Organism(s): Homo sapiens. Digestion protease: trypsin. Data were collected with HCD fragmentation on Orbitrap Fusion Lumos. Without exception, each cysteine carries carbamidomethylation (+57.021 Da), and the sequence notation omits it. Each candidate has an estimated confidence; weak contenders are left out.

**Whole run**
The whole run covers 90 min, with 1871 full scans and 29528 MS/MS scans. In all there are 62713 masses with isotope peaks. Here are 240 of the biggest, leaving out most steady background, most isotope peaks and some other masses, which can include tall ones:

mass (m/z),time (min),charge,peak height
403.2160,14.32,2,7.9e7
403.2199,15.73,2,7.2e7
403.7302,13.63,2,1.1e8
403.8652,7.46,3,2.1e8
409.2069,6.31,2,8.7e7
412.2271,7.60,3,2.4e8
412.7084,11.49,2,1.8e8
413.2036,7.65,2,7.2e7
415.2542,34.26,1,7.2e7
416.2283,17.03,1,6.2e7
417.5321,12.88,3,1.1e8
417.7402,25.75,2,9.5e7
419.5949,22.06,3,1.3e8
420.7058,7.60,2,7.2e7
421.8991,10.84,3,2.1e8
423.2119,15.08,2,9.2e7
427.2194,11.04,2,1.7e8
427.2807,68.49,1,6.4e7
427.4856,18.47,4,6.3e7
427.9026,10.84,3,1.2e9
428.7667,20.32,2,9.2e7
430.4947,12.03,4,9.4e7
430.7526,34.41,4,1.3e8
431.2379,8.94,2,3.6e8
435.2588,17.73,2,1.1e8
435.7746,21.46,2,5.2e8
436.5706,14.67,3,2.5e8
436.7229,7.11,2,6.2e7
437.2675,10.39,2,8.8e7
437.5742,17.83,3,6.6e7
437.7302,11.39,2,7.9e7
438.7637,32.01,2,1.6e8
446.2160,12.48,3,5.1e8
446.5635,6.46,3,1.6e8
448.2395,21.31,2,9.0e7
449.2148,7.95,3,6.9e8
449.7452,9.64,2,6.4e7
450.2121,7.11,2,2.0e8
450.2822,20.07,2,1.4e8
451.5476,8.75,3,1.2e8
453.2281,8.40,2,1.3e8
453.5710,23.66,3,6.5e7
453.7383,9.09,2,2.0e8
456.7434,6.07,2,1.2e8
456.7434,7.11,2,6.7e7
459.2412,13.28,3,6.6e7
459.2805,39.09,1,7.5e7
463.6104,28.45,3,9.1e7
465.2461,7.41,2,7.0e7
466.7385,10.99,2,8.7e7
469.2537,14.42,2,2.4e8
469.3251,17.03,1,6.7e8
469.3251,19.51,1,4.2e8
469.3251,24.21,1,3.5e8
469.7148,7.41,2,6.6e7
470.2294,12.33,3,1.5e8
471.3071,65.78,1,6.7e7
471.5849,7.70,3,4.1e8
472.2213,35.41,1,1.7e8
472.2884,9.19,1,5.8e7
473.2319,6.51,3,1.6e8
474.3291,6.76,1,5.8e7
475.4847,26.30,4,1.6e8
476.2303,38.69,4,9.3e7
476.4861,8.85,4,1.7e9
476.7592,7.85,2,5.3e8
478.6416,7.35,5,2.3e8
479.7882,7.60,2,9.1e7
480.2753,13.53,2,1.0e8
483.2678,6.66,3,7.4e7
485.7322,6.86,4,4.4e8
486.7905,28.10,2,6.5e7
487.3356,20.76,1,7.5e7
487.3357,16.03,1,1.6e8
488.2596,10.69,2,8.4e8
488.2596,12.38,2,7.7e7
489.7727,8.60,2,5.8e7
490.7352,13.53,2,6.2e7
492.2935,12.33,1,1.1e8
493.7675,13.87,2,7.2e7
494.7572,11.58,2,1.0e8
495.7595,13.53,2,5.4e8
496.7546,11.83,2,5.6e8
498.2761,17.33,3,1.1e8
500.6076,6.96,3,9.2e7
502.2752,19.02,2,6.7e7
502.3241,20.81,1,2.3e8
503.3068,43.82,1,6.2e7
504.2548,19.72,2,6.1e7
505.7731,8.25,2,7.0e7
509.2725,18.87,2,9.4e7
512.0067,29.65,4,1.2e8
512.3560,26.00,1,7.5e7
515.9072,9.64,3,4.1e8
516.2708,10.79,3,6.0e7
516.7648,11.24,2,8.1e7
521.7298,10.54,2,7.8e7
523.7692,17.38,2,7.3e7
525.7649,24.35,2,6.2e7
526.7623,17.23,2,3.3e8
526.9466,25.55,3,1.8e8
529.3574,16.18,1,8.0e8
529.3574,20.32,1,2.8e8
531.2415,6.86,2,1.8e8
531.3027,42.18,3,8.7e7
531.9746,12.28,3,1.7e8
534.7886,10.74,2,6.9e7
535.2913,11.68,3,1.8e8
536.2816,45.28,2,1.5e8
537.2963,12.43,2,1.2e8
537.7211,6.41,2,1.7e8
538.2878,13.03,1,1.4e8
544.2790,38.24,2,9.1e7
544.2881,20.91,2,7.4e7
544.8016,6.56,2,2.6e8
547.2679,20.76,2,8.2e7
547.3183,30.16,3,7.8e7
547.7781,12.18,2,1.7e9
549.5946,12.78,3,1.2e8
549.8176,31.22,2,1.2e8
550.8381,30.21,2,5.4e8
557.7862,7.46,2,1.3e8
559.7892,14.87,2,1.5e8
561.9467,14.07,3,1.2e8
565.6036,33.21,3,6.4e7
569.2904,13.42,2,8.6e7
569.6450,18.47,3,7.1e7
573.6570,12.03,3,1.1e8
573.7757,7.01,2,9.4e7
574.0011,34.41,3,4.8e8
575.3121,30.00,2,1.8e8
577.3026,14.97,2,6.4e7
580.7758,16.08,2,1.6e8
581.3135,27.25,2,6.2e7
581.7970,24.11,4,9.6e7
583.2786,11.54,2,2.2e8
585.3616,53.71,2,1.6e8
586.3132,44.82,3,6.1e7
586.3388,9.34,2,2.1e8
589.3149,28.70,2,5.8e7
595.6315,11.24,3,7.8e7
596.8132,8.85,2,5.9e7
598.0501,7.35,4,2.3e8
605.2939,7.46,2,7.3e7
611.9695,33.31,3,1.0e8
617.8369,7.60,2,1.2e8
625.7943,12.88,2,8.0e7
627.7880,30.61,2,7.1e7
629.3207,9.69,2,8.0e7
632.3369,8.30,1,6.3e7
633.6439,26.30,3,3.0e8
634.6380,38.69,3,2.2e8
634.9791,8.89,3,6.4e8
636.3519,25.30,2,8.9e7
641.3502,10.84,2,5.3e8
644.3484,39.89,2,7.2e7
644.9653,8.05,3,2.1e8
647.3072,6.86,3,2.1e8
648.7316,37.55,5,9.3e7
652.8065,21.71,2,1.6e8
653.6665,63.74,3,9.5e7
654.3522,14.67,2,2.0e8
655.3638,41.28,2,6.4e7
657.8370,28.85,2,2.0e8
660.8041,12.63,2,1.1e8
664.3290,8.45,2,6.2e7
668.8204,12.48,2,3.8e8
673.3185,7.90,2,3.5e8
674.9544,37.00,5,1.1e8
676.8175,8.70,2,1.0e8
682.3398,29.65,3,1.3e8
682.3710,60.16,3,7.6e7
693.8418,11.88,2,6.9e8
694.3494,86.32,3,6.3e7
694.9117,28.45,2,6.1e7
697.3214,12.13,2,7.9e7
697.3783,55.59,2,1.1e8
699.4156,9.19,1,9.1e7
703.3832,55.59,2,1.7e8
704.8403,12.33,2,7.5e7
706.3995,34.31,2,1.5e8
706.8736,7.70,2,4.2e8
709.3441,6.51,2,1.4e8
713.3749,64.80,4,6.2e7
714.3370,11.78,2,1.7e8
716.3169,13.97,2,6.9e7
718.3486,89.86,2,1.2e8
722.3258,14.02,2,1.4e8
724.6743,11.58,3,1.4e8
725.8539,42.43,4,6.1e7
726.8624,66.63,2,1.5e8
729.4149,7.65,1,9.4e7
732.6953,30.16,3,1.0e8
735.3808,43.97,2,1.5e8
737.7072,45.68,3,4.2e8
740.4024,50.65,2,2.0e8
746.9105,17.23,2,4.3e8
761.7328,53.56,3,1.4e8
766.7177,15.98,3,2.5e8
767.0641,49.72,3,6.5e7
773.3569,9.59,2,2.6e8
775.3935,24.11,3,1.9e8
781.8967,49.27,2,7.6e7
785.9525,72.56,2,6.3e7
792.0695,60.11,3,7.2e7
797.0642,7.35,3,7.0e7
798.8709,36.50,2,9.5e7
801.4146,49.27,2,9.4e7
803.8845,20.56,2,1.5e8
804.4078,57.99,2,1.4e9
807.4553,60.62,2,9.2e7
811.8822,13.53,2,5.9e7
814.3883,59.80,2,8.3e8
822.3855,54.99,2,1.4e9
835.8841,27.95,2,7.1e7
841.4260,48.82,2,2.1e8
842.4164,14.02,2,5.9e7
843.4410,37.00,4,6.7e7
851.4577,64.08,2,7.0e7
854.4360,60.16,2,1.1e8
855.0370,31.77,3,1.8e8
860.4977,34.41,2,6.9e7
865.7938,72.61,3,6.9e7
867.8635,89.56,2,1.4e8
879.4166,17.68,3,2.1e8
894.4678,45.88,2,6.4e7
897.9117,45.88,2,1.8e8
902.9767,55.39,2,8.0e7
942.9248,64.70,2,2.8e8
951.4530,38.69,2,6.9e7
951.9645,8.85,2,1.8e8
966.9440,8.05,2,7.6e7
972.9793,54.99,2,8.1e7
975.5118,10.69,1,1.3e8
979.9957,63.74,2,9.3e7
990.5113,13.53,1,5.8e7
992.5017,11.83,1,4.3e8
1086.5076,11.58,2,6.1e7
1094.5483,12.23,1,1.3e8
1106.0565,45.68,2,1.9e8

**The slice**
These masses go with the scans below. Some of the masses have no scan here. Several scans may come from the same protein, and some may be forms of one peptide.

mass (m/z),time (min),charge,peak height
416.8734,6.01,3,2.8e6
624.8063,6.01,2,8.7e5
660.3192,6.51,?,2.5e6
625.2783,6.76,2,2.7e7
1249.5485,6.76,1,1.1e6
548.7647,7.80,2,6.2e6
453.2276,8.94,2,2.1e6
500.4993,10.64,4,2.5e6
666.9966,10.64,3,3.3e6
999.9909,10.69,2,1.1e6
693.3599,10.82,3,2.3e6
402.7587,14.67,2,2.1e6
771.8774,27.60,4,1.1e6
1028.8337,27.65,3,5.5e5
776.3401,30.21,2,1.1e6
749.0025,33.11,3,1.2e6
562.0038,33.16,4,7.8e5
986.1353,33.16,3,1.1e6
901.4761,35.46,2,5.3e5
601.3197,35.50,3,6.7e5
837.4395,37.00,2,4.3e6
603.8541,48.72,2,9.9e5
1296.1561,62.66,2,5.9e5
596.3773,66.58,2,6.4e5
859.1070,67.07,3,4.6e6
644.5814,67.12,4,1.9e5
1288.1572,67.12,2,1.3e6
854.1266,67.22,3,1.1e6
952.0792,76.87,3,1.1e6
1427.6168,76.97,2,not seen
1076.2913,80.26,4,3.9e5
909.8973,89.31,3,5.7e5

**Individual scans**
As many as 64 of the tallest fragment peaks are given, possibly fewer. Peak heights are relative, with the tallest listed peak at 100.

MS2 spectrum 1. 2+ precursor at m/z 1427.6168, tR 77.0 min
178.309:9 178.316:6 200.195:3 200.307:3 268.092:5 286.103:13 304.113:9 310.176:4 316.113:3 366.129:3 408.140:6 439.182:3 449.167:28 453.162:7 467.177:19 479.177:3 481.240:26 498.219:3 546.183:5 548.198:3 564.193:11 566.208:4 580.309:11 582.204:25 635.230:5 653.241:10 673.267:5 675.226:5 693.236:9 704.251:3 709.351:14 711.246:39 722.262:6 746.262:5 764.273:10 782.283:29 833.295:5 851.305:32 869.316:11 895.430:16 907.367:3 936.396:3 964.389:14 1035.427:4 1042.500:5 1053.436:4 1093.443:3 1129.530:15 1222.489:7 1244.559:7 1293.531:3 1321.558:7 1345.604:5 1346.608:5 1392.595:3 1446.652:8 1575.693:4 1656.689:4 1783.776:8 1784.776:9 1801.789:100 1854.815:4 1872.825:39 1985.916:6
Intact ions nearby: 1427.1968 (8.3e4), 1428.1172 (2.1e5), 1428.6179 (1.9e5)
Fragment assignments: 310.176 -> y2 | 481.240 -> y4 | 580.309 -> y5 | 709.351 -> y6 | 895.430 -> y7 | 1042.500 -> y8 | 1129.530 -> y9 | 1244.559 -> y10 | 1345.604 -> y11 | 1446.652 -> y12 | 1575.693 -> y13 | 1801.789 -> y15 | 1872.825 -> y16 | 1985.916 -> y17 | 304.113 -> b3 | 467.177 -> b4 | 582.204 -> b5 | 711.246 -> b6 | 782.283 -> b7 | 869.316 -> b8 | 1053.436 -> b10 | 1783.776 -> y15-H2O | 1784.776 -> y15-NH3 | 1854.815 -> y16-H2O | 286.103 -> b3-H2O | 449.167 -> b4-H2O | 564.193 -> b5-H2O | 693.236 -> b6-H2O | 764.273 -> b7-H2O | 851.305 -> b8-H2O | 964.389 -> b9-H2O | 1035.427 -> b10-H2O | 439.182 -> a4 | 316.113 -> internal DEA | 366.129 -> internal SYD | 408.140 -> internal YDE | 453.162 -> internal SSYD | 479.177 -> internal YDEA | 673.267 -> internal PEETTD | 1346.608 -> y11 iso1
ID: [Acetyl]-SSSYDEASLAPEETTDSFWEVGNYK
Estimated confidence: almost certain, 99%
Other contenders: -

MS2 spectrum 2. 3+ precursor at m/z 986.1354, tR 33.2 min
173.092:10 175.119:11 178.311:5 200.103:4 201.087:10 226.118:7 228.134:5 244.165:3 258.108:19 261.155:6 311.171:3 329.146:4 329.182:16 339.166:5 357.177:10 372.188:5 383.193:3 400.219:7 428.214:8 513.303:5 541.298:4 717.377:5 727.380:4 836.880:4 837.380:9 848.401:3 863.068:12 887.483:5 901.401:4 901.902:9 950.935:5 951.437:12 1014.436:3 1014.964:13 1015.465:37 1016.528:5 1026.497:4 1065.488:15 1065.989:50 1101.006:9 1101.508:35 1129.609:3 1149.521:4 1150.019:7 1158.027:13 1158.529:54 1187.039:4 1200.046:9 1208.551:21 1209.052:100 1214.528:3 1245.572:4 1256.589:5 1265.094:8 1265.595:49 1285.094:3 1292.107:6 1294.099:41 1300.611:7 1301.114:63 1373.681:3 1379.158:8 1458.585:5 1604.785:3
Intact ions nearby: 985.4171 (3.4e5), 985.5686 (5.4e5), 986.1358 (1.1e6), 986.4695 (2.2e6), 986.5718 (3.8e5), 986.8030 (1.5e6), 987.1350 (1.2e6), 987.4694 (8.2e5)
Fragment assignments: 175.119 -> y1 | 1026.497 -> y9 | 836.880 -> y16^2 | 901.401 -> y17^2 | 950.935 -> y18^2 | 1014.964 -> y20^2 | 1065.488 -> y21^2 | 1101.006 -> y22^2 | 1158.027 -> y23^2 | 1208.551 -> y24^2 | 1265.094 -> y25^2 | 1300.611 -> y26^2 | 201.087 -> b2 | 258.108 -> b3 | 357.177 -> b4 | 428.214 -> b5 | 541.298 -> b6 | 1149.521 -> y23-NH3^2 | 1200.046 -> y24-NH3^2 | 1256.589 -> y25-NH3^2 | 1292.107 -> y26-NH3^2 | 339.166 -> b4-H2O | 173.092 -> a2 | 329.182 -> a4 | 400.219 -> a5 | 513.303 -> a6 | 228.134 -> internal GVA | 951.437 -> y18^2 iso1 | 1150.019 -> y23-NH3^2 iso1
ID: AEGVALTNATGAVESTSQAGDRGSVSSYDR
Estimated confidence: highly likely, 90%
Other contenders: -

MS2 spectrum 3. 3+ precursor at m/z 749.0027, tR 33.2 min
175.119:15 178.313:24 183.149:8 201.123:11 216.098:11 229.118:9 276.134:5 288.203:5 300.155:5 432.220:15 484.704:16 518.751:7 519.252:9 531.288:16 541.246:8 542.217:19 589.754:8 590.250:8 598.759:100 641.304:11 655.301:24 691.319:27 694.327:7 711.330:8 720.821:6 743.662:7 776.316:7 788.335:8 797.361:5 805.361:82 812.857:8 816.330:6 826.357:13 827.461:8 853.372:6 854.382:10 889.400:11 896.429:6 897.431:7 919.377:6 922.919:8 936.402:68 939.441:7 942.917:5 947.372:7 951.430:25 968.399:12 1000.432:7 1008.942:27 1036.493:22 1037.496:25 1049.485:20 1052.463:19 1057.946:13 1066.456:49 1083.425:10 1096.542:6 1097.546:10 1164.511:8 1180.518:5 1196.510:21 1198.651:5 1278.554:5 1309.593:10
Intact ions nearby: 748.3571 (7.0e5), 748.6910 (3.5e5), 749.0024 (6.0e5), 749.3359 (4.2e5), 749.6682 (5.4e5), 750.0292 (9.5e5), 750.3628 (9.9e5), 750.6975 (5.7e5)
Fragment assignments: 175.119 -> y1 | 432.220 -> y3 | 531.288 -> y4 | 691.319 -> y5 | 805.361 -> y6 | 936.402 -> y7 | 1049.485 -> y8 | 1164.511 -> y9 | 1278.554 -> y10 | 854.382 -> y13^2 | 922.919 -> y14^2 | 951.430 -> y15^2 | 1008.942 -> y16^2 | 1066.456 -> y17^2 | 229.118 -> b2 | 694.327 -> b6 | 541.246 -> b9^2 | 1196.510 -> b10 | 598.759 -> b10^2 | 1309.593 -> b11 | 655.301 -> b11^2 | 720.821 -> b12^2 | 788.335 -> y6-NH3 | 919.377 -> y7-NH3 | 942.917 -> y15-NH3^2 | 1000.432 -> y16-NH3^2 | 1057.946 -> y17-NH3^2 | 589.754 -> b10-H2O^2 | 590.250 -> b10-NH3^2 | 201.123 -> a2
ID: IDDGHRLCNDLMNCVQER
Estimated confidence: almost certain, 99%
Other contenders: -

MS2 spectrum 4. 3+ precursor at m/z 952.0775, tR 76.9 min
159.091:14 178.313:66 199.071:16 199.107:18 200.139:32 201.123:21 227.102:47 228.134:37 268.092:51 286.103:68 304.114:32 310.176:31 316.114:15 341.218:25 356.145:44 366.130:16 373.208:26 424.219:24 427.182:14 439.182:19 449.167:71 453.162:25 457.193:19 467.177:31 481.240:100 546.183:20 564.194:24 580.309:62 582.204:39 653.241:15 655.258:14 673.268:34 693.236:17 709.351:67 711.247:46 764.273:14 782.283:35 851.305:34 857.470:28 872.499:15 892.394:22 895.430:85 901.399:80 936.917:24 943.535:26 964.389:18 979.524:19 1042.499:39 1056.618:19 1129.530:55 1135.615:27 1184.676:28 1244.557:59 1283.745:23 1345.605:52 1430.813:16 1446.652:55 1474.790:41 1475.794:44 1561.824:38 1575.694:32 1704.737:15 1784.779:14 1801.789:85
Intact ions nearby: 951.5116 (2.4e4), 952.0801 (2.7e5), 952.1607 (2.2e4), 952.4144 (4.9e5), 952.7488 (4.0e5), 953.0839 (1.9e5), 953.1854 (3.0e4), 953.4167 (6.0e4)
Same neutral mass as scan 1, at another charge and at about the same time. Recurring here: scan 1's y7, y8, y9, y10, y11, y12, y13 and y15.
Fragment assignments: 310.176 -> y2 | 424.219 -> y3 | 481.240 -> y4 | 580.309 -> y5 | 709.351 -> y6 | 895.430 -> y7 | 1042.499 -> y8 | 1129.530 -> y9 | 1244.557 -> y10 | 1345.605 -> y11 | 1446.652 -> y12 | 1575.694 -> y13 | 1704.737 -> y14 | 1801.789 -> y15 | 901.399 -> y15^2 | 936.917 -> y16^2 | 304.114 -> b3 | 467.177 -> b4 | 582.204 -> b5 | 711.247 -> b6 | 782.283 -> b7 | 1784.779 -> y15-NH3 | 892.394 -> y15-H2O^2 | 199.071 -> b2-H2O | 286.103 -> b3-H2O | 449.167 -> b4-H2O | 564.194 -> b5-H2O | 693.236 -> b6-H2O | 764.273 -> b7-H2O | 851.305 -> b8-H2O | 964.389 -> b9-H2O | 439.182 -> a4 | 199.107 -> internal PE-CO | 201.123 -> internal SL | 227.102 -> internal PE | 316.114 -> internal DEA | 356.145 -> internal PEE | 366.130 -> internal SYD | 427.182 -> internal APEE | 453.162 -> internal SSYD | 457.193 -> internal PEET | 673.268 -> internal PEETTD | 159.091 -> imm. W
ID: [Acetyl]-SSSYDEASLAPEETTDSFWEVGNYK
Estimated confidence: almost certain, 99%
Other contenders: -

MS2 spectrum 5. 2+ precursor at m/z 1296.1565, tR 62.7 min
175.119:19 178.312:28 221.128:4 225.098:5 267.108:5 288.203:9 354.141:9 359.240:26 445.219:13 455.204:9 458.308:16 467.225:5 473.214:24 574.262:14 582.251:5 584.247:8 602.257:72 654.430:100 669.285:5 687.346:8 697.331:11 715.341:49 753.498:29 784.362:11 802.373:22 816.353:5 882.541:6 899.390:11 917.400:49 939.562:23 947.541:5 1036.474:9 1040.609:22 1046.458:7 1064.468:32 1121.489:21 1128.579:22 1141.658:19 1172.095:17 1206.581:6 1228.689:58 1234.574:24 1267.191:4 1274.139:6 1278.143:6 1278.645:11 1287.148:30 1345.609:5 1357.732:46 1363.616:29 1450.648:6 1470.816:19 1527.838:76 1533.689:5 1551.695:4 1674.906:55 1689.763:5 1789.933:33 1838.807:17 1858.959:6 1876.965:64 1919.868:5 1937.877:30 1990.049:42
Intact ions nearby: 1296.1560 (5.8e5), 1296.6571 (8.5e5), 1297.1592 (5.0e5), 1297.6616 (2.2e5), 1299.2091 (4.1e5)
Fragment assignments: none made
ID: not identified

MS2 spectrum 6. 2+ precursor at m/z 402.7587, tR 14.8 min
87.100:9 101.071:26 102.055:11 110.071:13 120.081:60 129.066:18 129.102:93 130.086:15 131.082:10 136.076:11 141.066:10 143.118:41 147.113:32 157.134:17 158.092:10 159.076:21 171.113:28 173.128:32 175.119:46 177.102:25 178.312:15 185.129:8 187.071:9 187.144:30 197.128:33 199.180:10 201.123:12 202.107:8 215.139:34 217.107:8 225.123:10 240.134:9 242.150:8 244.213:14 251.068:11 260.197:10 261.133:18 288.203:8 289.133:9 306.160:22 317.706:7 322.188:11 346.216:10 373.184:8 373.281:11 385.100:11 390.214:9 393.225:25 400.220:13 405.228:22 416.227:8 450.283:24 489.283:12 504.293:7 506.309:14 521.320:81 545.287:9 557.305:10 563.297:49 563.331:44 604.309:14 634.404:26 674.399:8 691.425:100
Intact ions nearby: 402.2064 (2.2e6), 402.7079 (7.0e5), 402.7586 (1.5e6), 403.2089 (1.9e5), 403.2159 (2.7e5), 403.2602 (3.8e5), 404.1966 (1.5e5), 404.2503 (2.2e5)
Fragment assignments: 147.113 -> y1 | 450.283 -> y3 | 521.320 -> y4 | 634.404 -> y5 | 317.706 -> y5^2 | 691.425 -> y6 | 346.216 -> y6^2 | 171.113 -> b2 | 129.102 -> y1-H2O | 130.086 -> y1-NH3 | 504.293 -> y4-NH3 | 674.399 -> y6-NH3 | 143.118 -> a2 | 242.150 -> internal GLA | 120.081 -> imm. F
ID: LGLAFRK
Estimated confidence: highly likely, 85%
Other contenders: -

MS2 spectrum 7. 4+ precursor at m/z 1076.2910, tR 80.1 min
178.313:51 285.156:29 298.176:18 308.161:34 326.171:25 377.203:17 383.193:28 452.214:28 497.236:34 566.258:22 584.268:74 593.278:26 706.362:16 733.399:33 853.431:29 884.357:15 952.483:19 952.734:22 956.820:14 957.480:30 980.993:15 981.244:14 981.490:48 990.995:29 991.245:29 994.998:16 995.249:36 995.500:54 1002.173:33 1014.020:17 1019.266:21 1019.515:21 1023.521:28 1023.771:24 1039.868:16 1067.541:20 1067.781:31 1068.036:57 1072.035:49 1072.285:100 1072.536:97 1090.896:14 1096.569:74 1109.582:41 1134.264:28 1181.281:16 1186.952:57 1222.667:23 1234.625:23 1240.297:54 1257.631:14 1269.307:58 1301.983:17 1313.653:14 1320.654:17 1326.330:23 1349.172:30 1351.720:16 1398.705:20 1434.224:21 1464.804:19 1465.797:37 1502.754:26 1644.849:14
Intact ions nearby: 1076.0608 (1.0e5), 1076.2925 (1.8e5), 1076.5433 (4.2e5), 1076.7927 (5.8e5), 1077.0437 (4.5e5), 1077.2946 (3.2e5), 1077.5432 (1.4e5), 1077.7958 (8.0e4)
Fragment assignments: 377.203 -> y3 | 593.278 -> y5 | 706.362 -> y6 | 853.431 -> y7 | 981.490 -> y8 | 1109.582 -> y9 | 1222.667 -> y10 | 1465.797 -> y13 | 733.399 -> y13^2 | 957.480 -> y17^2 | 1014.020 -> y18^2 | 1313.653 -> y23^2 | 1349.172 -> y24^2 | 1398.705 -> y25^2 | 1434.224 -> y26^2 | 1502.754 -> y27^2 | 1002.173 -> y27^3 | 1039.868 -> y28^3 | 1096.569 -> y30^3 | 1134.264 -> y31^3 | 1186.952 -> y33^3 | 1240.297 -> y34^3 | 1269.307 -> y35^3 | 1326.330 -> y37^3 | 994.998 -> y37^4 | 326.171 -> b3 | 383.193 -> b4 | 497.236 -> b5 | 584.268 -> b6 | 308.161 -> b3-H2O | 566.258 -> b6-H2O | 884.357 -> b9-H2O | 298.176 -> a3 | 1072.035 -> prec-NH3^4 | 285.156 -> internal IGN | 995.249 -> y37^4 iso1 | 995.500 -> y37^4 iso2 | 1072.285 -> prec-NH3^4 iso1 | 1072.536 -> prec-NH3^4 iso2
ID: [Gln->pyro-Glu]-QTIGNSCGTIGLIHAVANNQDKLGFEDGSVLKQFLSETEK
Estimated confidence: almost certain, 99%
Other contenders: -

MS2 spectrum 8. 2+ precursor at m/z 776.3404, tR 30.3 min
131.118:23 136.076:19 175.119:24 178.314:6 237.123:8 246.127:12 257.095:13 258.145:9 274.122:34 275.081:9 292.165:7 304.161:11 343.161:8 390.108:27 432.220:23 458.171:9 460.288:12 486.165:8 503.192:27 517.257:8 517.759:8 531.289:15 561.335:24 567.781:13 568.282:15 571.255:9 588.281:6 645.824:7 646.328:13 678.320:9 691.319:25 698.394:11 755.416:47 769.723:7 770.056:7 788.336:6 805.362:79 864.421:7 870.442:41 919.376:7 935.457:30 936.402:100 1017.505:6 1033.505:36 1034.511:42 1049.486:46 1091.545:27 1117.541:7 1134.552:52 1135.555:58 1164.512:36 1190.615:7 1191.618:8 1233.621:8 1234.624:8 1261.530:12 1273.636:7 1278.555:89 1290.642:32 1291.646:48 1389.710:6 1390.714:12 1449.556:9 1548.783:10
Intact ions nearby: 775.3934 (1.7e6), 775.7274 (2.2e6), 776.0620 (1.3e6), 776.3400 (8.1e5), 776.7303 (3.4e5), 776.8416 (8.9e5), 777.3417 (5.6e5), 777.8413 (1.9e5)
Compared with scan 3, this peptide measures about 693.32 Da lighter. Recurring here: that scan's y3, y4, y5, y6, y7, y8, y9 and y10. Moved by the same mass: that scan's b10 to 503.192 (b4 here).
Fragment assignments: 175.119 -> y1 | 304.161 -> y2 | 432.220 -> y3 | 531.289 -> y4 | 691.319 -> y5 | 805.362 -> y6 | 936.402 -> y7 | 1049.486 -> y8 | 1164.512 -> y9 | 1278.555 -> y10 | 274.122 -> b2 | 503.192 -> b4 | 788.336 -> y6-NH3 | 919.376 -> y7-NH3 | 1261.530 -> y10-NH3 | 486.165 -> b4-NH3 | 246.127 -> a2 | 275.081 -> internal CN | 343.161 -> internal NDL | 390.108 -> internal CND
ID: LCNDLMNCVQER
Estimated confidence: almost certain, 99%
Other contenders: -

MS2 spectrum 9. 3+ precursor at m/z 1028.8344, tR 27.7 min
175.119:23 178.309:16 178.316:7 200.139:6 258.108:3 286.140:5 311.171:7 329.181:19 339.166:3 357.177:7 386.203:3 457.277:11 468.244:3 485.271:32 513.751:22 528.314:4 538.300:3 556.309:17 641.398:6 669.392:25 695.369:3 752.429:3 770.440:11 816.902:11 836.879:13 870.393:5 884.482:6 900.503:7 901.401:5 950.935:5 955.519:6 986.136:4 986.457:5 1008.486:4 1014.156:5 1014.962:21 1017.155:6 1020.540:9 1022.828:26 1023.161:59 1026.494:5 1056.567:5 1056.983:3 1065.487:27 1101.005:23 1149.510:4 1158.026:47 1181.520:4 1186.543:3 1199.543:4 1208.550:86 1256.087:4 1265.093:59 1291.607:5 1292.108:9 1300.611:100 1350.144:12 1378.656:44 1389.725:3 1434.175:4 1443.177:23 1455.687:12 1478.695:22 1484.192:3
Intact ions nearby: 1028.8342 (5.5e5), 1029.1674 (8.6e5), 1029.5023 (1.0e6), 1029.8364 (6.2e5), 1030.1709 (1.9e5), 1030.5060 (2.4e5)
Relative to scan 2, the neutral mass is about 128.10 Da heavier. Recurring here: scan 2's y18^2, y20^2, y21^2, y22^2, y23^2, y24^2, y25^2 and y26^2. Shifted by that mass: that scan's b2 to 329.181 (b3 here), b3 to 386.203 (b4 here), b4 to 485.271 (b5 here), b5 to 556.309 (b6 here), b6 to 669.392 (b7 here).
Fragment assignments: 175.119 -> y1 | 870.393 -> y8 | 1026.494 -> y9 | 513.751 -> y9^2 | 836.879 -> y16^2 | 901.401 -> y17^2 | 950.935 -> y18^2 | 986.457 -> y19^2 | 1014.962 -> y20^2 | 1065.487 -> y21^2 | 1101.005 -> y22^2 | 1158.026 -> y23^2 | 1208.550 -> y24^2 | 1265.093 -> y25^2 | 1300.611 -> y26^2 | 1350.144 -> y27^2 | 1378.656 -> y28^2 | 1443.177 -> y29^2 | 1478.695 -> y30^2 | 986.136 -> y30^3 | 200.139 -> b2 | 329.181 -> b3 | 386.203 -> b4 | 485.271 -> b5 | 556.309 -> b6 | 669.392 -> b7 | 770.440 -> b8 | 884.482 -> b9 | 955.519 -> b10 | 1056.567 -> b11 | 1455.687 -> b30^2 | 1008.486 -> y9-H2O | 1181.520 -> y11-NH3 | 1056.983 -> y21-NH3^2 | 1149.510 -> y23-NH3^2 | 1199.543 -> y24-H2O^2 | 1256.087 -> y25-H2O^2 | 1291.607 -> y26-H2O^2 | 1292.108 -> y26-NH3^2 | 1434.175 -> y29-H2O^2 | 311.171 -> b3-H2O | 468.244 -> b5-NH3 | 538.300 -> b6-H2O | 752.429 -> b8-H2O | 457.277 -> a5 | 528.314 -> a6 | 641.398 -> a7 | 1022.828 -> prec-H2O^3 | 1023.161 -> prec-NH3^3 | 258.108 -> internal AEG | 286.140 -> internal EGV | 357.177 -> internal AEGV
ID: KAEGVALTNATGAVESTSQAGDRGSVSSYDR
Estimated confidence: almost certain, 99%
Other contenders: -

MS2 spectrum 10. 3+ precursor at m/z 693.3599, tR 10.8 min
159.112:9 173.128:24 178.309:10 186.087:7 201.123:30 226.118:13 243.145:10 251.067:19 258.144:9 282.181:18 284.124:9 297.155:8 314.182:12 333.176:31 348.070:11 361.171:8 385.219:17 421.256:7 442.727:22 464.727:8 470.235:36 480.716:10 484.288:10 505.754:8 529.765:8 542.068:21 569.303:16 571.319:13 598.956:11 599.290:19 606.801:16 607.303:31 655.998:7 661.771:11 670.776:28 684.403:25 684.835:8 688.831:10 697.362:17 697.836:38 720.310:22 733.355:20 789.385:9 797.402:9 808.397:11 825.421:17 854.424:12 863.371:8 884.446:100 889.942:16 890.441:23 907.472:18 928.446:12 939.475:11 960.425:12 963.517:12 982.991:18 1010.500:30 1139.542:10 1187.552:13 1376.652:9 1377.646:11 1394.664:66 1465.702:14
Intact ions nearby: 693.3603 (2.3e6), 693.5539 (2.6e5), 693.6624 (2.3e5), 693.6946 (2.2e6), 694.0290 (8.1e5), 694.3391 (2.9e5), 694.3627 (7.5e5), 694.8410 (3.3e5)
Fragment assignments: 333.176 -> y3 | 470.235 -> y4 | 569.303 -> y5 | 697.362 -> y6 | 825.421 -> y7 | 1010.500 -> y9 | 505.754 -> y9^2 | 1139.542 -> y10 | 1394.664 -> y13 | 697.836 -> y13^2 | 1465.702 -> y14 | 733.355 -> y14^2 | 797.402 -> y15^2 | 854.424 -> y16^2 | 889.942 -> y17^2 | 939.475 -> y18^2 | 982.991 -> y19^2 | 201.123 -> b2 | 684.403 -> b7 | 258.144 -> y2-H2O | 808.397 -> y7-NH3 | 1376.652 -> y13-H2O | 1377.646 -> y13-NH3 | 688.831 -> y13-H2O^2 | 282.181 -> b3-H2O | 173.128 -> a2 | 186.087 -> internal AN | 226.118 -> internal APG | 243.145 -> internal NK | 314.182 -> internal ANK | 385.219 -> internal ANKA | 890.441 -> y17^2 iso1
ID: LSVANKAPGTEGQQQVHGEK
Estimated confidence: almost certain, 99%
Other contenders: -

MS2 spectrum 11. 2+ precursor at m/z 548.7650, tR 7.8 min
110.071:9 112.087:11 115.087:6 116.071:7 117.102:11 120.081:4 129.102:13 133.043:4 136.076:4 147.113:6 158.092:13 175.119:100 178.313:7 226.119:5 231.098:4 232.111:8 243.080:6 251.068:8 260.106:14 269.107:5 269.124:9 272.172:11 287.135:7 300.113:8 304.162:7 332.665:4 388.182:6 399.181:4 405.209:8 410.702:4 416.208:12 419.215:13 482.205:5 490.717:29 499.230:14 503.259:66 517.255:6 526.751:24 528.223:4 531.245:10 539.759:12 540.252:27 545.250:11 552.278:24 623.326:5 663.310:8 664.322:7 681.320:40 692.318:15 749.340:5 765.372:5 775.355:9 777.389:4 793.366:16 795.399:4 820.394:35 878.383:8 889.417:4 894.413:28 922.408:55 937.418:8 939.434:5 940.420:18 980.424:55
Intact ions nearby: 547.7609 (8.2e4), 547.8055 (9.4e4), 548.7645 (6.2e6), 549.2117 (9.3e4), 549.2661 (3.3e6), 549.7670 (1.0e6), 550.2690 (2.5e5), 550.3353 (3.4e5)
Fragment assignments: 175.119 -> y1 | 304.162 -> y2 | 405.209 -> y3 | 552.278 -> y4 | 681.320 -> y5 | 419.215 -> y6^2 | 499.230 -> y7^2 | 260.106 -> b2 | 416.208 -> b3 | 545.250 -> b4 | 692.318 -> b5 | 793.366 -> b6 | 922.408 -> b7 | 158.092 -> y1-NH3 | 287.135 -> y2-NH3 | 388.182 -> y3-NH3 | 663.310 -> y5-H2O | 820.394 -> y6-NH3 | 410.702 -> y6-NH3^2 | 980.424 -> y7-NH3 | 490.717 -> y7-NH3^2 | 399.181 -> b3-NH3 | 528.223 -> b4-NH3 | 775.355 -> b6-H2O | 232.111 -> a2 | 517.255 -> a4 | 664.322 -> a5 | 765.372 -> a6 | 894.413 -> a7 | 539.759 -> prec-H2O^2 | 540.252 -> prec-NH3^2 | 231.098 -> internal TE | 112.087 -> imm. R-NH3 | 120.081 -> imm. F | 133.043 -> imm. C(cam)
ID: VCREFTER
Estimated confidence: almost certain, 99%
Other contenders: -

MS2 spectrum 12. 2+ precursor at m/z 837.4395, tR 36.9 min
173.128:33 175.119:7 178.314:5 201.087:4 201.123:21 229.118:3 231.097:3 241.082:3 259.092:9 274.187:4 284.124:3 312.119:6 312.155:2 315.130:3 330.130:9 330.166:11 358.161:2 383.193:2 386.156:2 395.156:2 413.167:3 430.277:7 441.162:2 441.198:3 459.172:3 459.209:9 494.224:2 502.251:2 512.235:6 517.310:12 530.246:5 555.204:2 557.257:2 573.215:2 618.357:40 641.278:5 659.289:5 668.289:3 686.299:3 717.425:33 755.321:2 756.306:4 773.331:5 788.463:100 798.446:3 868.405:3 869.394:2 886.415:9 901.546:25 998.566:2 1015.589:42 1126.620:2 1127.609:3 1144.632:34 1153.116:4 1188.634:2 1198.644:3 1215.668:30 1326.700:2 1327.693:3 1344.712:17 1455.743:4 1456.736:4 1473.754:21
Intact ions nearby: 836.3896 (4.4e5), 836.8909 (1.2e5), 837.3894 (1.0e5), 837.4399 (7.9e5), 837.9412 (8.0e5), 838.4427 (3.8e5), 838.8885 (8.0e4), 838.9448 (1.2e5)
Fragment assignments: 175.119 -> y1 | 274.187 -> y2 | 430.277 -> y4 | 517.310 -> y5 | 618.357 -> y6 | 717.425 -> y7 | 788.463 -> y8 | 901.546 -> y9 | 1015.589 -> y10 | 1144.632 -> y11 | 1215.668 -> y12 | 1344.712 -> y13 | 1473.754 -> y14 | 201.123 -> b2 | 330.166 -> b3 | 459.209 -> b4 | 530.246 -> b5 | 659.289 -> b6 | 773.331 -> b7 | 886.415 -> b8 | 998.566 -> y10-NH3 | 1126.620 -> y11-H2O | 1127.609 -> y11-NH3 | 1198.644 -> y12-NH3 | 1326.700 -> y13-H2O | 1327.693 -> y13-NH3 | 1455.743 -> y14-H2O | 1456.736 -> y14-NH3 | 312.155 -> b3-H2O | 441.198 -> b4-H2O | 512.235 -> b5-H2O | 641.278 -> b6-H2O | 755.321 -> b7-H2O | 756.306 -> b7-NH3 | 868.405 -> b8-H2O | 869.394 -> b8-NH3 | 173.128 -> a2 | 502.251 -> a5 | 201.087 -> internal EA | 229.118 -> internal VE | 231.097 -> internal EE-CO | 241.082 -> internal EE-H2O | 259.092 -> internal EE | 312.119 -> internal EEA-H2O | 315.130 -> internal AEN | 330.130 -> internal EEA | 358.161 -> internal VEE | 459.172 -> internal EEAE
ID: TVEEAENIAVTSGVVR
Estimated confidence: almost certain, 99%
Other contenders: -

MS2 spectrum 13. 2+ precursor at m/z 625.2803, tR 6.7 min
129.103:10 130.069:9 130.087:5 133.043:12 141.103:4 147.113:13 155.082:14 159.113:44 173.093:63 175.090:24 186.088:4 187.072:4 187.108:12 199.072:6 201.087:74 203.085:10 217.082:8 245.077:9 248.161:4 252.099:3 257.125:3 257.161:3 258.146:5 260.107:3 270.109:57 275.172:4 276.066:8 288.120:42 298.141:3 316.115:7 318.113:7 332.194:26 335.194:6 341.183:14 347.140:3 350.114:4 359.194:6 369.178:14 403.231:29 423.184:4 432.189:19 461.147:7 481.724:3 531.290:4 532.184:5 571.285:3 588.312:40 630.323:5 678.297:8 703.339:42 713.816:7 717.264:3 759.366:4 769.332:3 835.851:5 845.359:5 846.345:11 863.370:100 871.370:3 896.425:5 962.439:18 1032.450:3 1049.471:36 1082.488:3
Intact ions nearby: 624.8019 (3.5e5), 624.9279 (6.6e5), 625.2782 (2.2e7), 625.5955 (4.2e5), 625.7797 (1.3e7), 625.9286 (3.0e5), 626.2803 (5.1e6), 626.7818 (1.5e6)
Fragment assignments: 147.113 -> y1 | 275.172 -> y2 | 332.194 -> y3 | 403.231 -> y4 | 531.290 -> y5 | 588.312 -> y6 | 703.339 -> y7 | 863.370 -> y8 | 432.189 -> y8^2 | 962.439 -> y9 | 481.724 -> y9^2 | 1049.471 -> y10 | 201.087 -> b2 | 288.120 -> b3 | 129.103 -> y1-H2O | 130.087 -> y1-NH3 | 257.161 -> y2-H2O | 258.146 -> y2-NH3 | 571.285 -> y6-NH3 | 845.359 -> y8-H2O | 846.345 -> y8-NH3 | 423.184 -> y8-H2O^2 | 1032.450 -> y10-NH3 | 270.109 -> b3-H2O | 369.178 -> b4-H2O | 173.093 -> a2 | 159.113 -> internal SV-CO | 186.088 -> internal GQ | 187.108 -> internal SV | 199.072 -> internal ES-H2O | 217.082 -> internal ES | 257.125 -> internal GQA | 260.107 -> internal VC | 276.066 -> internal CD | 347.140 -> internal SVC | 461.147 -> internal CDGQ | 133.043 -> imm. C(cam)
ID: AESVCDGQAGQK
Estimated confidence: almost certain, 99%
Other contenders: -

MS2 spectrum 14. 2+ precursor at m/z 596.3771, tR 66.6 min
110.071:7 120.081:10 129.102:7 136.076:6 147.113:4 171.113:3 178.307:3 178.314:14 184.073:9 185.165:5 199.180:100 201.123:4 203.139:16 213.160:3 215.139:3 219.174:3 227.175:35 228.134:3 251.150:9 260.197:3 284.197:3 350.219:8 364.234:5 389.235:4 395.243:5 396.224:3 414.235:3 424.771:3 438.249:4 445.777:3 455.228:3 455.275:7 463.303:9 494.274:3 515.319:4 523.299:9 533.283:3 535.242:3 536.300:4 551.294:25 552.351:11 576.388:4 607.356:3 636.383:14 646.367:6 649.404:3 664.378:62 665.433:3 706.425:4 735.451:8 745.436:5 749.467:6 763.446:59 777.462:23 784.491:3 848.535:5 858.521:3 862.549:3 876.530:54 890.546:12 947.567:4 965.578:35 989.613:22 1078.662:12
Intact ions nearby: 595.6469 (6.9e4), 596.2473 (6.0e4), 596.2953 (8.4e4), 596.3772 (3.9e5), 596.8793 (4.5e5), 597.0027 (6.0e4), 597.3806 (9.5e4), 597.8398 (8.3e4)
Fragment assignments: 203.139 -> y2 | 552.351 -> y5 | 665.433 -> y6 | 965.578 -> y10 | 1078.662 -> y11 | 227.175 -> b2 | 284.197 -> b3 | 777.462 -> b8 | 389.235 -> b8^2 | 890.546 -> b9 | 445.777 -> b9^2 | 989.613 -> b10 | 947.567 -> y10-H2O | 199.180 -> a2 | 749.467 -> a8 | 862.549 -> a9 | 171.113 -> internal LG | 185.165 -> internal VL-CO | 213.160 -> internal VL | 228.134 -> internal LGG | 251.150 -> internal LH | 350.219 -> internal VLH | 364.234 -> internal LHL | 463.303 -> internal VLHL | 110.071 -> imm. H
ID: ILGGSVLHLVLA
Estimated confidence: almost certain, 99%
Other contenders: -

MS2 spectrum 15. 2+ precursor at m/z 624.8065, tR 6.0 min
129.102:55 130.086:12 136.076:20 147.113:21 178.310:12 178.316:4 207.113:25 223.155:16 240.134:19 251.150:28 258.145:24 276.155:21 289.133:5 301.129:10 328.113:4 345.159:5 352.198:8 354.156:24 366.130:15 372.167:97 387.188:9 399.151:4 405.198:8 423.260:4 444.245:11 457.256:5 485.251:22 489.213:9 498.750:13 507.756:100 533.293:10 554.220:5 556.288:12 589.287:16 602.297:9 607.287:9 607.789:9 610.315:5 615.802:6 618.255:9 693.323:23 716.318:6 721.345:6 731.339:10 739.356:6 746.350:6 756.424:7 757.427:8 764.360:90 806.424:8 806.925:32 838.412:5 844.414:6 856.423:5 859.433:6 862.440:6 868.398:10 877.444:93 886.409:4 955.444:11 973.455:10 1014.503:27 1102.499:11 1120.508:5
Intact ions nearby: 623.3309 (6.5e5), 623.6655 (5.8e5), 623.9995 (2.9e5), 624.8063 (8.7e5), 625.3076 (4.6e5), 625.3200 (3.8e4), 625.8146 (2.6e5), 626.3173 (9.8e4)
Fragment assignments: 147.113 -> y1 | 276.155 -> y2 | 405.198 -> y3 | 533.293 -> y4 | 693.323 -> y5 | 764.360 -> y6 | 877.444 -> y7 | 1014.503 -> y8 | 507.756 -> y8^2 | 589.287 -> y9^2 | 372.167 -> b3 | 485.251 -> b4 | 556.288 -> b5 | 716.318 -> b6 | 844.414 -> b7 | 973.455 -> b8 | 1102.499 -> b9 | 129.102 -> y1-H2O | 130.086 -> y1-NH3 | 258.145 -> y2-H2O | 387.188 -> y3-H2O | 746.350 -> y6-H2O | 859.433 -> y7-H2O | 498.750 -> y8-H2O^2 | 354.156 -> b3-H2O | 955.444 -> b8-H2O | 207.113 -> a2 | 457.256 -> a4 | 615.802 -> prec-H2O^2 | 223.155 -> internal HL-CO | 251.150 -> internal HL | 289.133 -> internal CK | 301.129 -> internal YH | 345.159 -> internal LAC | 489.213 -> internal ACKE | 136.076 -> imm. Y
ID: AYHLACKEEK
Estimated confidence: almost certain, 99%
Other contenders: -

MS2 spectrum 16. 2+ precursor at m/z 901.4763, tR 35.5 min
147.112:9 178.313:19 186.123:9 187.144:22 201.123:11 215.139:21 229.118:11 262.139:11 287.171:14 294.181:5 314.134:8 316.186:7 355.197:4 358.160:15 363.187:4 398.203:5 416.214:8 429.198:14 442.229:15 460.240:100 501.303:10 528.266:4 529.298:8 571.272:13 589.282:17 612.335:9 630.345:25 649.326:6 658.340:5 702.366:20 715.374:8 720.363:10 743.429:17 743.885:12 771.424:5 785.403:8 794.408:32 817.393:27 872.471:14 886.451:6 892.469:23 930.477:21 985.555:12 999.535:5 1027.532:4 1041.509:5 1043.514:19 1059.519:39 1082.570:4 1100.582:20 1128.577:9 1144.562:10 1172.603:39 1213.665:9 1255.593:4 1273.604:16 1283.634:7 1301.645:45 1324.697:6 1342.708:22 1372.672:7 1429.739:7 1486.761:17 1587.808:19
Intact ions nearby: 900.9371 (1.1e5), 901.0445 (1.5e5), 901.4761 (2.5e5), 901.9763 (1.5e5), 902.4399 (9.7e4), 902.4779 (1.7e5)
Fragment assignments: 147.112 -> y1 | 262.139 -> y2 | 363.187 -> y3 | 460.240 -> y4 | 589.282 -> y5 | 702.366 -> y6 | 817.393 -> y7 | 930.477 -> y8 | 1059.519 -> y9 | 1172.603 -> y10 | 1301.645 -> y11 | 1429.739 -> y12 | 715.374 -> y12^2 | 1486.761 -> y13 | 743.885 -> y13^2 | 1587.808 -> y14 | 794.408 -> y14^2 | 215.139 -> b2 | 316.186 -> b3 | 501.303 -> b5 | 630.345 -> b6 | 743.429 -> b7 | 872.471 -> b8 | 985.555 -> b9 | 1100.582 -> b10 | 1213.665 -> b11 | 1342.708 -> b12 | 442.229 -> y4-H2O | 571.272 -> y5-H2O | 1041.509 -> y9-H2O | 1283.634 -> y11-H2O | 785.403 -> y14-H2O^2 | 355.197 -> b4-H2O | 612.335 -> b6-H2O | 1082.570 -> b10-H2O | 1324.697 -> b12-H2O | 187.144 -> a2 | 892.469 -> prec-H2O^2 | 186.123 -> internal GK | 201.123 -> internal ID-CO | 229.118 -> internal ID | 287.171 -> internal TGK | 314.134 -> internal PTD | 358.160 -> internal EID | 416.214 -> internal TGKE
ID: TLTGKEIEIDIEPTDK
Estimated confidence: almost certain, 99%
Other contenders: -

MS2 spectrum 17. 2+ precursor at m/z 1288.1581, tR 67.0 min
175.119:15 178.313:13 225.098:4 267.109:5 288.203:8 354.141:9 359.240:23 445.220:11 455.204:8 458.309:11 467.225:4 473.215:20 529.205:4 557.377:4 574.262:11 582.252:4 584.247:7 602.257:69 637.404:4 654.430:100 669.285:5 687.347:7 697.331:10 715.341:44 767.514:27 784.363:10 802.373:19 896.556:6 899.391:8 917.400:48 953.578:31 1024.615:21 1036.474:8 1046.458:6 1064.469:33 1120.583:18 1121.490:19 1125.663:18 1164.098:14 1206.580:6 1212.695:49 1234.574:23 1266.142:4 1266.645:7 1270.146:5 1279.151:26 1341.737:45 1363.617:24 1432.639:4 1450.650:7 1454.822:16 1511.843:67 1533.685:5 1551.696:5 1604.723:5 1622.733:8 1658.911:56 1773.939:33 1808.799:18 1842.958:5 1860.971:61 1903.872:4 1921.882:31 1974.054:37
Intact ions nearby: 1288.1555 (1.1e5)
Fragment assignments: 175.119 -> y1 | 288.203 -> y2 | 359.240 -> y3 | 458.309 -> y4 | 557.377 -> y5 | 654.430 -> y6 | 767.514 -> y7 | 896.556 -> y8 | 953.578 -> y9 | 1024.615 -> y10 | 1125.663 -> y11 | 1212.695 -> y12 | 1341.737 -> y13 | 1454.822 -> y14 | 1511.843 -> y15 | 1658.911 -> y16 | 1773.939 -> y17 | 1860.971 -> y18 | 1974.054 -> y19 | 1120.583 -> y21^2 | 1164.098 -> y22^2 | 473.215 -> b4 | 602.257 -> b5 | 715.341 -> b6 | 802.373 -> b7 | 917.400 -> b8 | 1064.469 -> b9 | 1121.490 -> b10 | 1234.574 -> b11 | 1363.617 -> b12 | 1450.650 -> b13 | 1551.696 -> b14 | 1622.733 -> b15 | 1808.799 -> b17 | 1921.882 -> b18 | 637.404 -> y6-NH3 | 1842.958 -> y18-H2O | 455.204 -> b4-H2O | 584.247 -> b5-H2O | 697.331 -> b6-H2O | 784.363 -> b7-H2O | 899.391 -> b8-H2O | 1046.458 -> b9-H2O | 1432.639 -> b13-H2O | 1533.685 -> b14-H2O | 1604.723 -> b15-H2O | 1903.872 -> b18-H2O | 445.220 -> a4 | 574.262 -> a5 | 687.347 -> a6 | 1036.474 -> a9 | 1206.580 -> a11 | 1279.151 -> prec-H2O^2 | 225.098 -> internal SH | 267.109 -> internal HE | 354.141 -> internal SHE | 467.225 -> internal SHEL
ID: TFSHELSDFGLESTAGEIPVVAIR
Estimated confidence: almost certain, 99%
Other contenders: -

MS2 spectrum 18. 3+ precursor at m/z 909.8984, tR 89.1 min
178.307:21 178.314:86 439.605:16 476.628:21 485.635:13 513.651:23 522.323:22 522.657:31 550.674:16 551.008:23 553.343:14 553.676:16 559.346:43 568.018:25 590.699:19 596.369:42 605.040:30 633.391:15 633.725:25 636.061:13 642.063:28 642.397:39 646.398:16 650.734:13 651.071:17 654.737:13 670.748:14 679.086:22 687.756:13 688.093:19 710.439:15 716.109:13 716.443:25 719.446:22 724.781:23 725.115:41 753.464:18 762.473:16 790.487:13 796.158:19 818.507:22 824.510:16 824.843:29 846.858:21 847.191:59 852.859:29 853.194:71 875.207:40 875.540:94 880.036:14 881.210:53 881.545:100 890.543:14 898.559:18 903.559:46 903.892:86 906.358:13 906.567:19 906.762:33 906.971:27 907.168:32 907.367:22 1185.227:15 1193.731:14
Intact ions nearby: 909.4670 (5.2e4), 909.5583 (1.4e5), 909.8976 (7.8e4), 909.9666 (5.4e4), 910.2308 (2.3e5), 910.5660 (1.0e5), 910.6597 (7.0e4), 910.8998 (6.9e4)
Fragment assignments: none made
ID: no confident match

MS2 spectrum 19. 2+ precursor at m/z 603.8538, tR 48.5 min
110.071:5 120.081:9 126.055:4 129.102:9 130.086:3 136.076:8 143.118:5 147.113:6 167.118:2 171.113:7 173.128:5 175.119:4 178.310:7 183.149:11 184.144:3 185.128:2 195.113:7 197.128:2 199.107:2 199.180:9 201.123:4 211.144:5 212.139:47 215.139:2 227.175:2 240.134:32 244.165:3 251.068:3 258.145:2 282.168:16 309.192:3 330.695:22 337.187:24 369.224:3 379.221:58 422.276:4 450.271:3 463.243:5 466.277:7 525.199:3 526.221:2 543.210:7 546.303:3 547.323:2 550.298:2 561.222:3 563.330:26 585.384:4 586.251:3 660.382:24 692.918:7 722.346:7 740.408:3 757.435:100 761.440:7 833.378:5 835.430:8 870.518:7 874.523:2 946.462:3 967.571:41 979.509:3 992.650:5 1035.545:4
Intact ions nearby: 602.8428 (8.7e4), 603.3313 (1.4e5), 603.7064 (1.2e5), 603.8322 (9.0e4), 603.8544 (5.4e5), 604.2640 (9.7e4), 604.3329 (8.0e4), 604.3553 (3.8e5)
Fragment assignments: 147.113 -> y1 | 244.165 -> y2 | 757.435 -> y6 | 379.221 -> y6^2 | 967.571 -> y8 | 240.134 -> b3 | 450.271 -> b5 | 129.102 -> y1-H2O | 130.086 -> y1-NH3 | 740.408 -> y6-NH3 | 212.139 -> a3 | 422.276 -> a5 | 171.113 -> internal PT-CO | 183.149 -> internal IP-CO | 185.128 -> internal AI | 199.107 -> internal PT | 211.144 -> internal IP | 110.071 -> imm. H | 120.081 -> imm. F
ID: APAIPTFHKPK
Estimated confidence: less likely, 20%
Other contenders: APIAPTFHKPK (less likely, 10%)

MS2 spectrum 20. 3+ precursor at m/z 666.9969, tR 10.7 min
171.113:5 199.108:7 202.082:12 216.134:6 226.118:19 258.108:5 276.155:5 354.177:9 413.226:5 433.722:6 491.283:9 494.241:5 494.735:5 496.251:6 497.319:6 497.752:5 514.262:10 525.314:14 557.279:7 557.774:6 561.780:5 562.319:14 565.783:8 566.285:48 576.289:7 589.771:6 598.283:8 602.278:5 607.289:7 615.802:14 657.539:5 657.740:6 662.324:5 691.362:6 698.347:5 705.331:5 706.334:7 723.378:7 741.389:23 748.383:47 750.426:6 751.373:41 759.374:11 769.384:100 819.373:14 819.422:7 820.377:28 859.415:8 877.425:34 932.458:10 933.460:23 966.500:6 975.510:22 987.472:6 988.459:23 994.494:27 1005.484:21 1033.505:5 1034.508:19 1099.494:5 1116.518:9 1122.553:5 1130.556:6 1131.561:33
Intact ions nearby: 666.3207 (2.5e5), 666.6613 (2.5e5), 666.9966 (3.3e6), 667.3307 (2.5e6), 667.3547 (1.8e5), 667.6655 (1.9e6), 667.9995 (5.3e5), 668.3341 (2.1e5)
Fragment assignments: 276.155 -> y2 | 491.283 -> y4 | 562.319 -> y5 | 691.362 -> y6 | 748.383 -> y7 | 877.425 -> y8 | 1005.484 -> y9 | 615.802 -> y11^2 | 514.262 -> b4 | 698.347 -> b6 | 769.384 -> b7 | 433.722 -> b8^2 | 994.494 -> b9 | 497.752 -> b9^2 | 1122.553 -> b10 | 561.780 -> b10^2 | 859.415 -> y8-H2O | 987.472 -> y9-H2O | 988.459 -> y9-NH3 | 494.241 -> y9-H2O^2 | 494.735 -> y9-NH3^2 | 1116.518 -> y10-NH3 | 607.289 -> y11-NH3^2 | 496.251 -> b4-H2O | 751.373 -> b7-H2O | 741.389 -> a7 | 966.500 -> a9 | 216.134 -> internal SK | 226.118 -> internal PQ | 258.108 -> internal QE | 354.177 -> internal PQQ
ID: EDLRPSAPQQEGEASKEK
Estimated confidence: almost certain, 99%
Other contenders: -

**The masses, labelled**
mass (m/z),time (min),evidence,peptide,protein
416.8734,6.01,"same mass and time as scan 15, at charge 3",AYHLACKEEK,PACSIN1
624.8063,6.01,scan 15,AYHLACKEEK,PACSIN1
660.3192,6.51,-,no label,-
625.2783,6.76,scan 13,AESVCDGQAGQK,BCAS1
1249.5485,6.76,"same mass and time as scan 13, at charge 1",AESVCDGQAGQK,BCAS1
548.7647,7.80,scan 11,VCREFTER,UCHL1
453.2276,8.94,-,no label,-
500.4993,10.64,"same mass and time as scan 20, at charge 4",EDLRPSAPQQEGEASKEK,SNCG
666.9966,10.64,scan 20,EDLRPSAPQQEGEASKEK,SNCG
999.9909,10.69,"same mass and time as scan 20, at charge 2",EDLRPSAPQQEGEASKEK,SNCG
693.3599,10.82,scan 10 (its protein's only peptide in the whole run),LSVANKAPGTEGQQQVHGEK,FAIM2 (rests on one peptide)
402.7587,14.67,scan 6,LGLAFRK,BCAS1
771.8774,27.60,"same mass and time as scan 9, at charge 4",KAEGVALTNATGAVESTSQAGDRGSVSSYDR,PACSIN1
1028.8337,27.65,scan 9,KAEGVALTNATGAVESTSQAGDRGSVSSYDR,PACSIN1
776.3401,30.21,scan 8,LCNDLMNCVQER,PACSIN1
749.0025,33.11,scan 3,IDDGHRLCNDLMNCVQER,PACSIN1
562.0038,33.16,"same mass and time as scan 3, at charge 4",IDDGHRLCNDLMNCVQER,PACSIN1
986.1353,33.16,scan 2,AEGVALTNATGAVESTSQAGDRGSVSSYDR,PACSIN1
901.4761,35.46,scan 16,TLTGKEIEIDIEPTDK,NEDD8
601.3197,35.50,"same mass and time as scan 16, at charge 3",TLTGKEIEIDIEPTDK,NEDD8
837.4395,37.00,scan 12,TVEEAENIAVTSGVVR,SNCG
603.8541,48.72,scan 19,APAIPTFHKPK (only a guess),-
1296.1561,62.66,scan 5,no label,-
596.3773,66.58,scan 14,ILGGSVLHLVLA,NEDD8
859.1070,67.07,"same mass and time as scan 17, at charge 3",TFSHELSDFGLESTAGEIPVVAIR,PDIA3
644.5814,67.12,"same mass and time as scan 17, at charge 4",TFSHELSDFGLESTAGEIPVVAIR,PDIA3
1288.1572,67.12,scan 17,TFSHELSDFGLESTAGEIPVVAIR,PDIA3
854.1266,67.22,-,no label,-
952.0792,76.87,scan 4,[Acetyl]-SSSYDEASLAPEETTDSFWEVGNYK,PACSIN1
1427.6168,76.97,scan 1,[Acetyl]-SSSYDEASLAPEETTDSFWEVGNYK,PACSIN1
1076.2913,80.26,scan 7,[Gln->pyro-Glu]-QTIGNSCGTIGLIHAVANNQDKLGFEDGSVLKQFLSETEK,UCHL1
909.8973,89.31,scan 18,no label,-

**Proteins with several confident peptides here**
- Scans 1, 2, 3, 4, 8, 9 and 15: 6 peptides of Protein kinase C and casein kinase substrate in neurons protein 1 (PACSIN1, Q9BY11). These scans cover residues 2-26, 32-49, 159-168 and 322-352 of its 444 residues.
- Scans 6 and 13: 2 peptides of Isoform 2 of Breast carcinoma-amplified sequence 1 (BCAS1, O75363-2). These scans cover residues 313-324 and 343-349 of its 614 residues.
- Scans 7 and 11: 2 peptides of Ubiquitin carboxyl-terminal hydrolase isozyme L1 (UCHL1, P09936). These scans cover residues 84-123 and 200-207 of its 223 residues.
- Scans 12 and 20: 2 peptides of Gamma-synuclein (SNCG, O76070). These scans cover residues 81-96 and 98-115 of its 127 residues.
- Scans 14 and 16: 2 peptides of Ubiquitin-like protein NEDD8 (NEDD8, Q15843). These scans cover residues 7-22 and 61-72 of its 81 residues.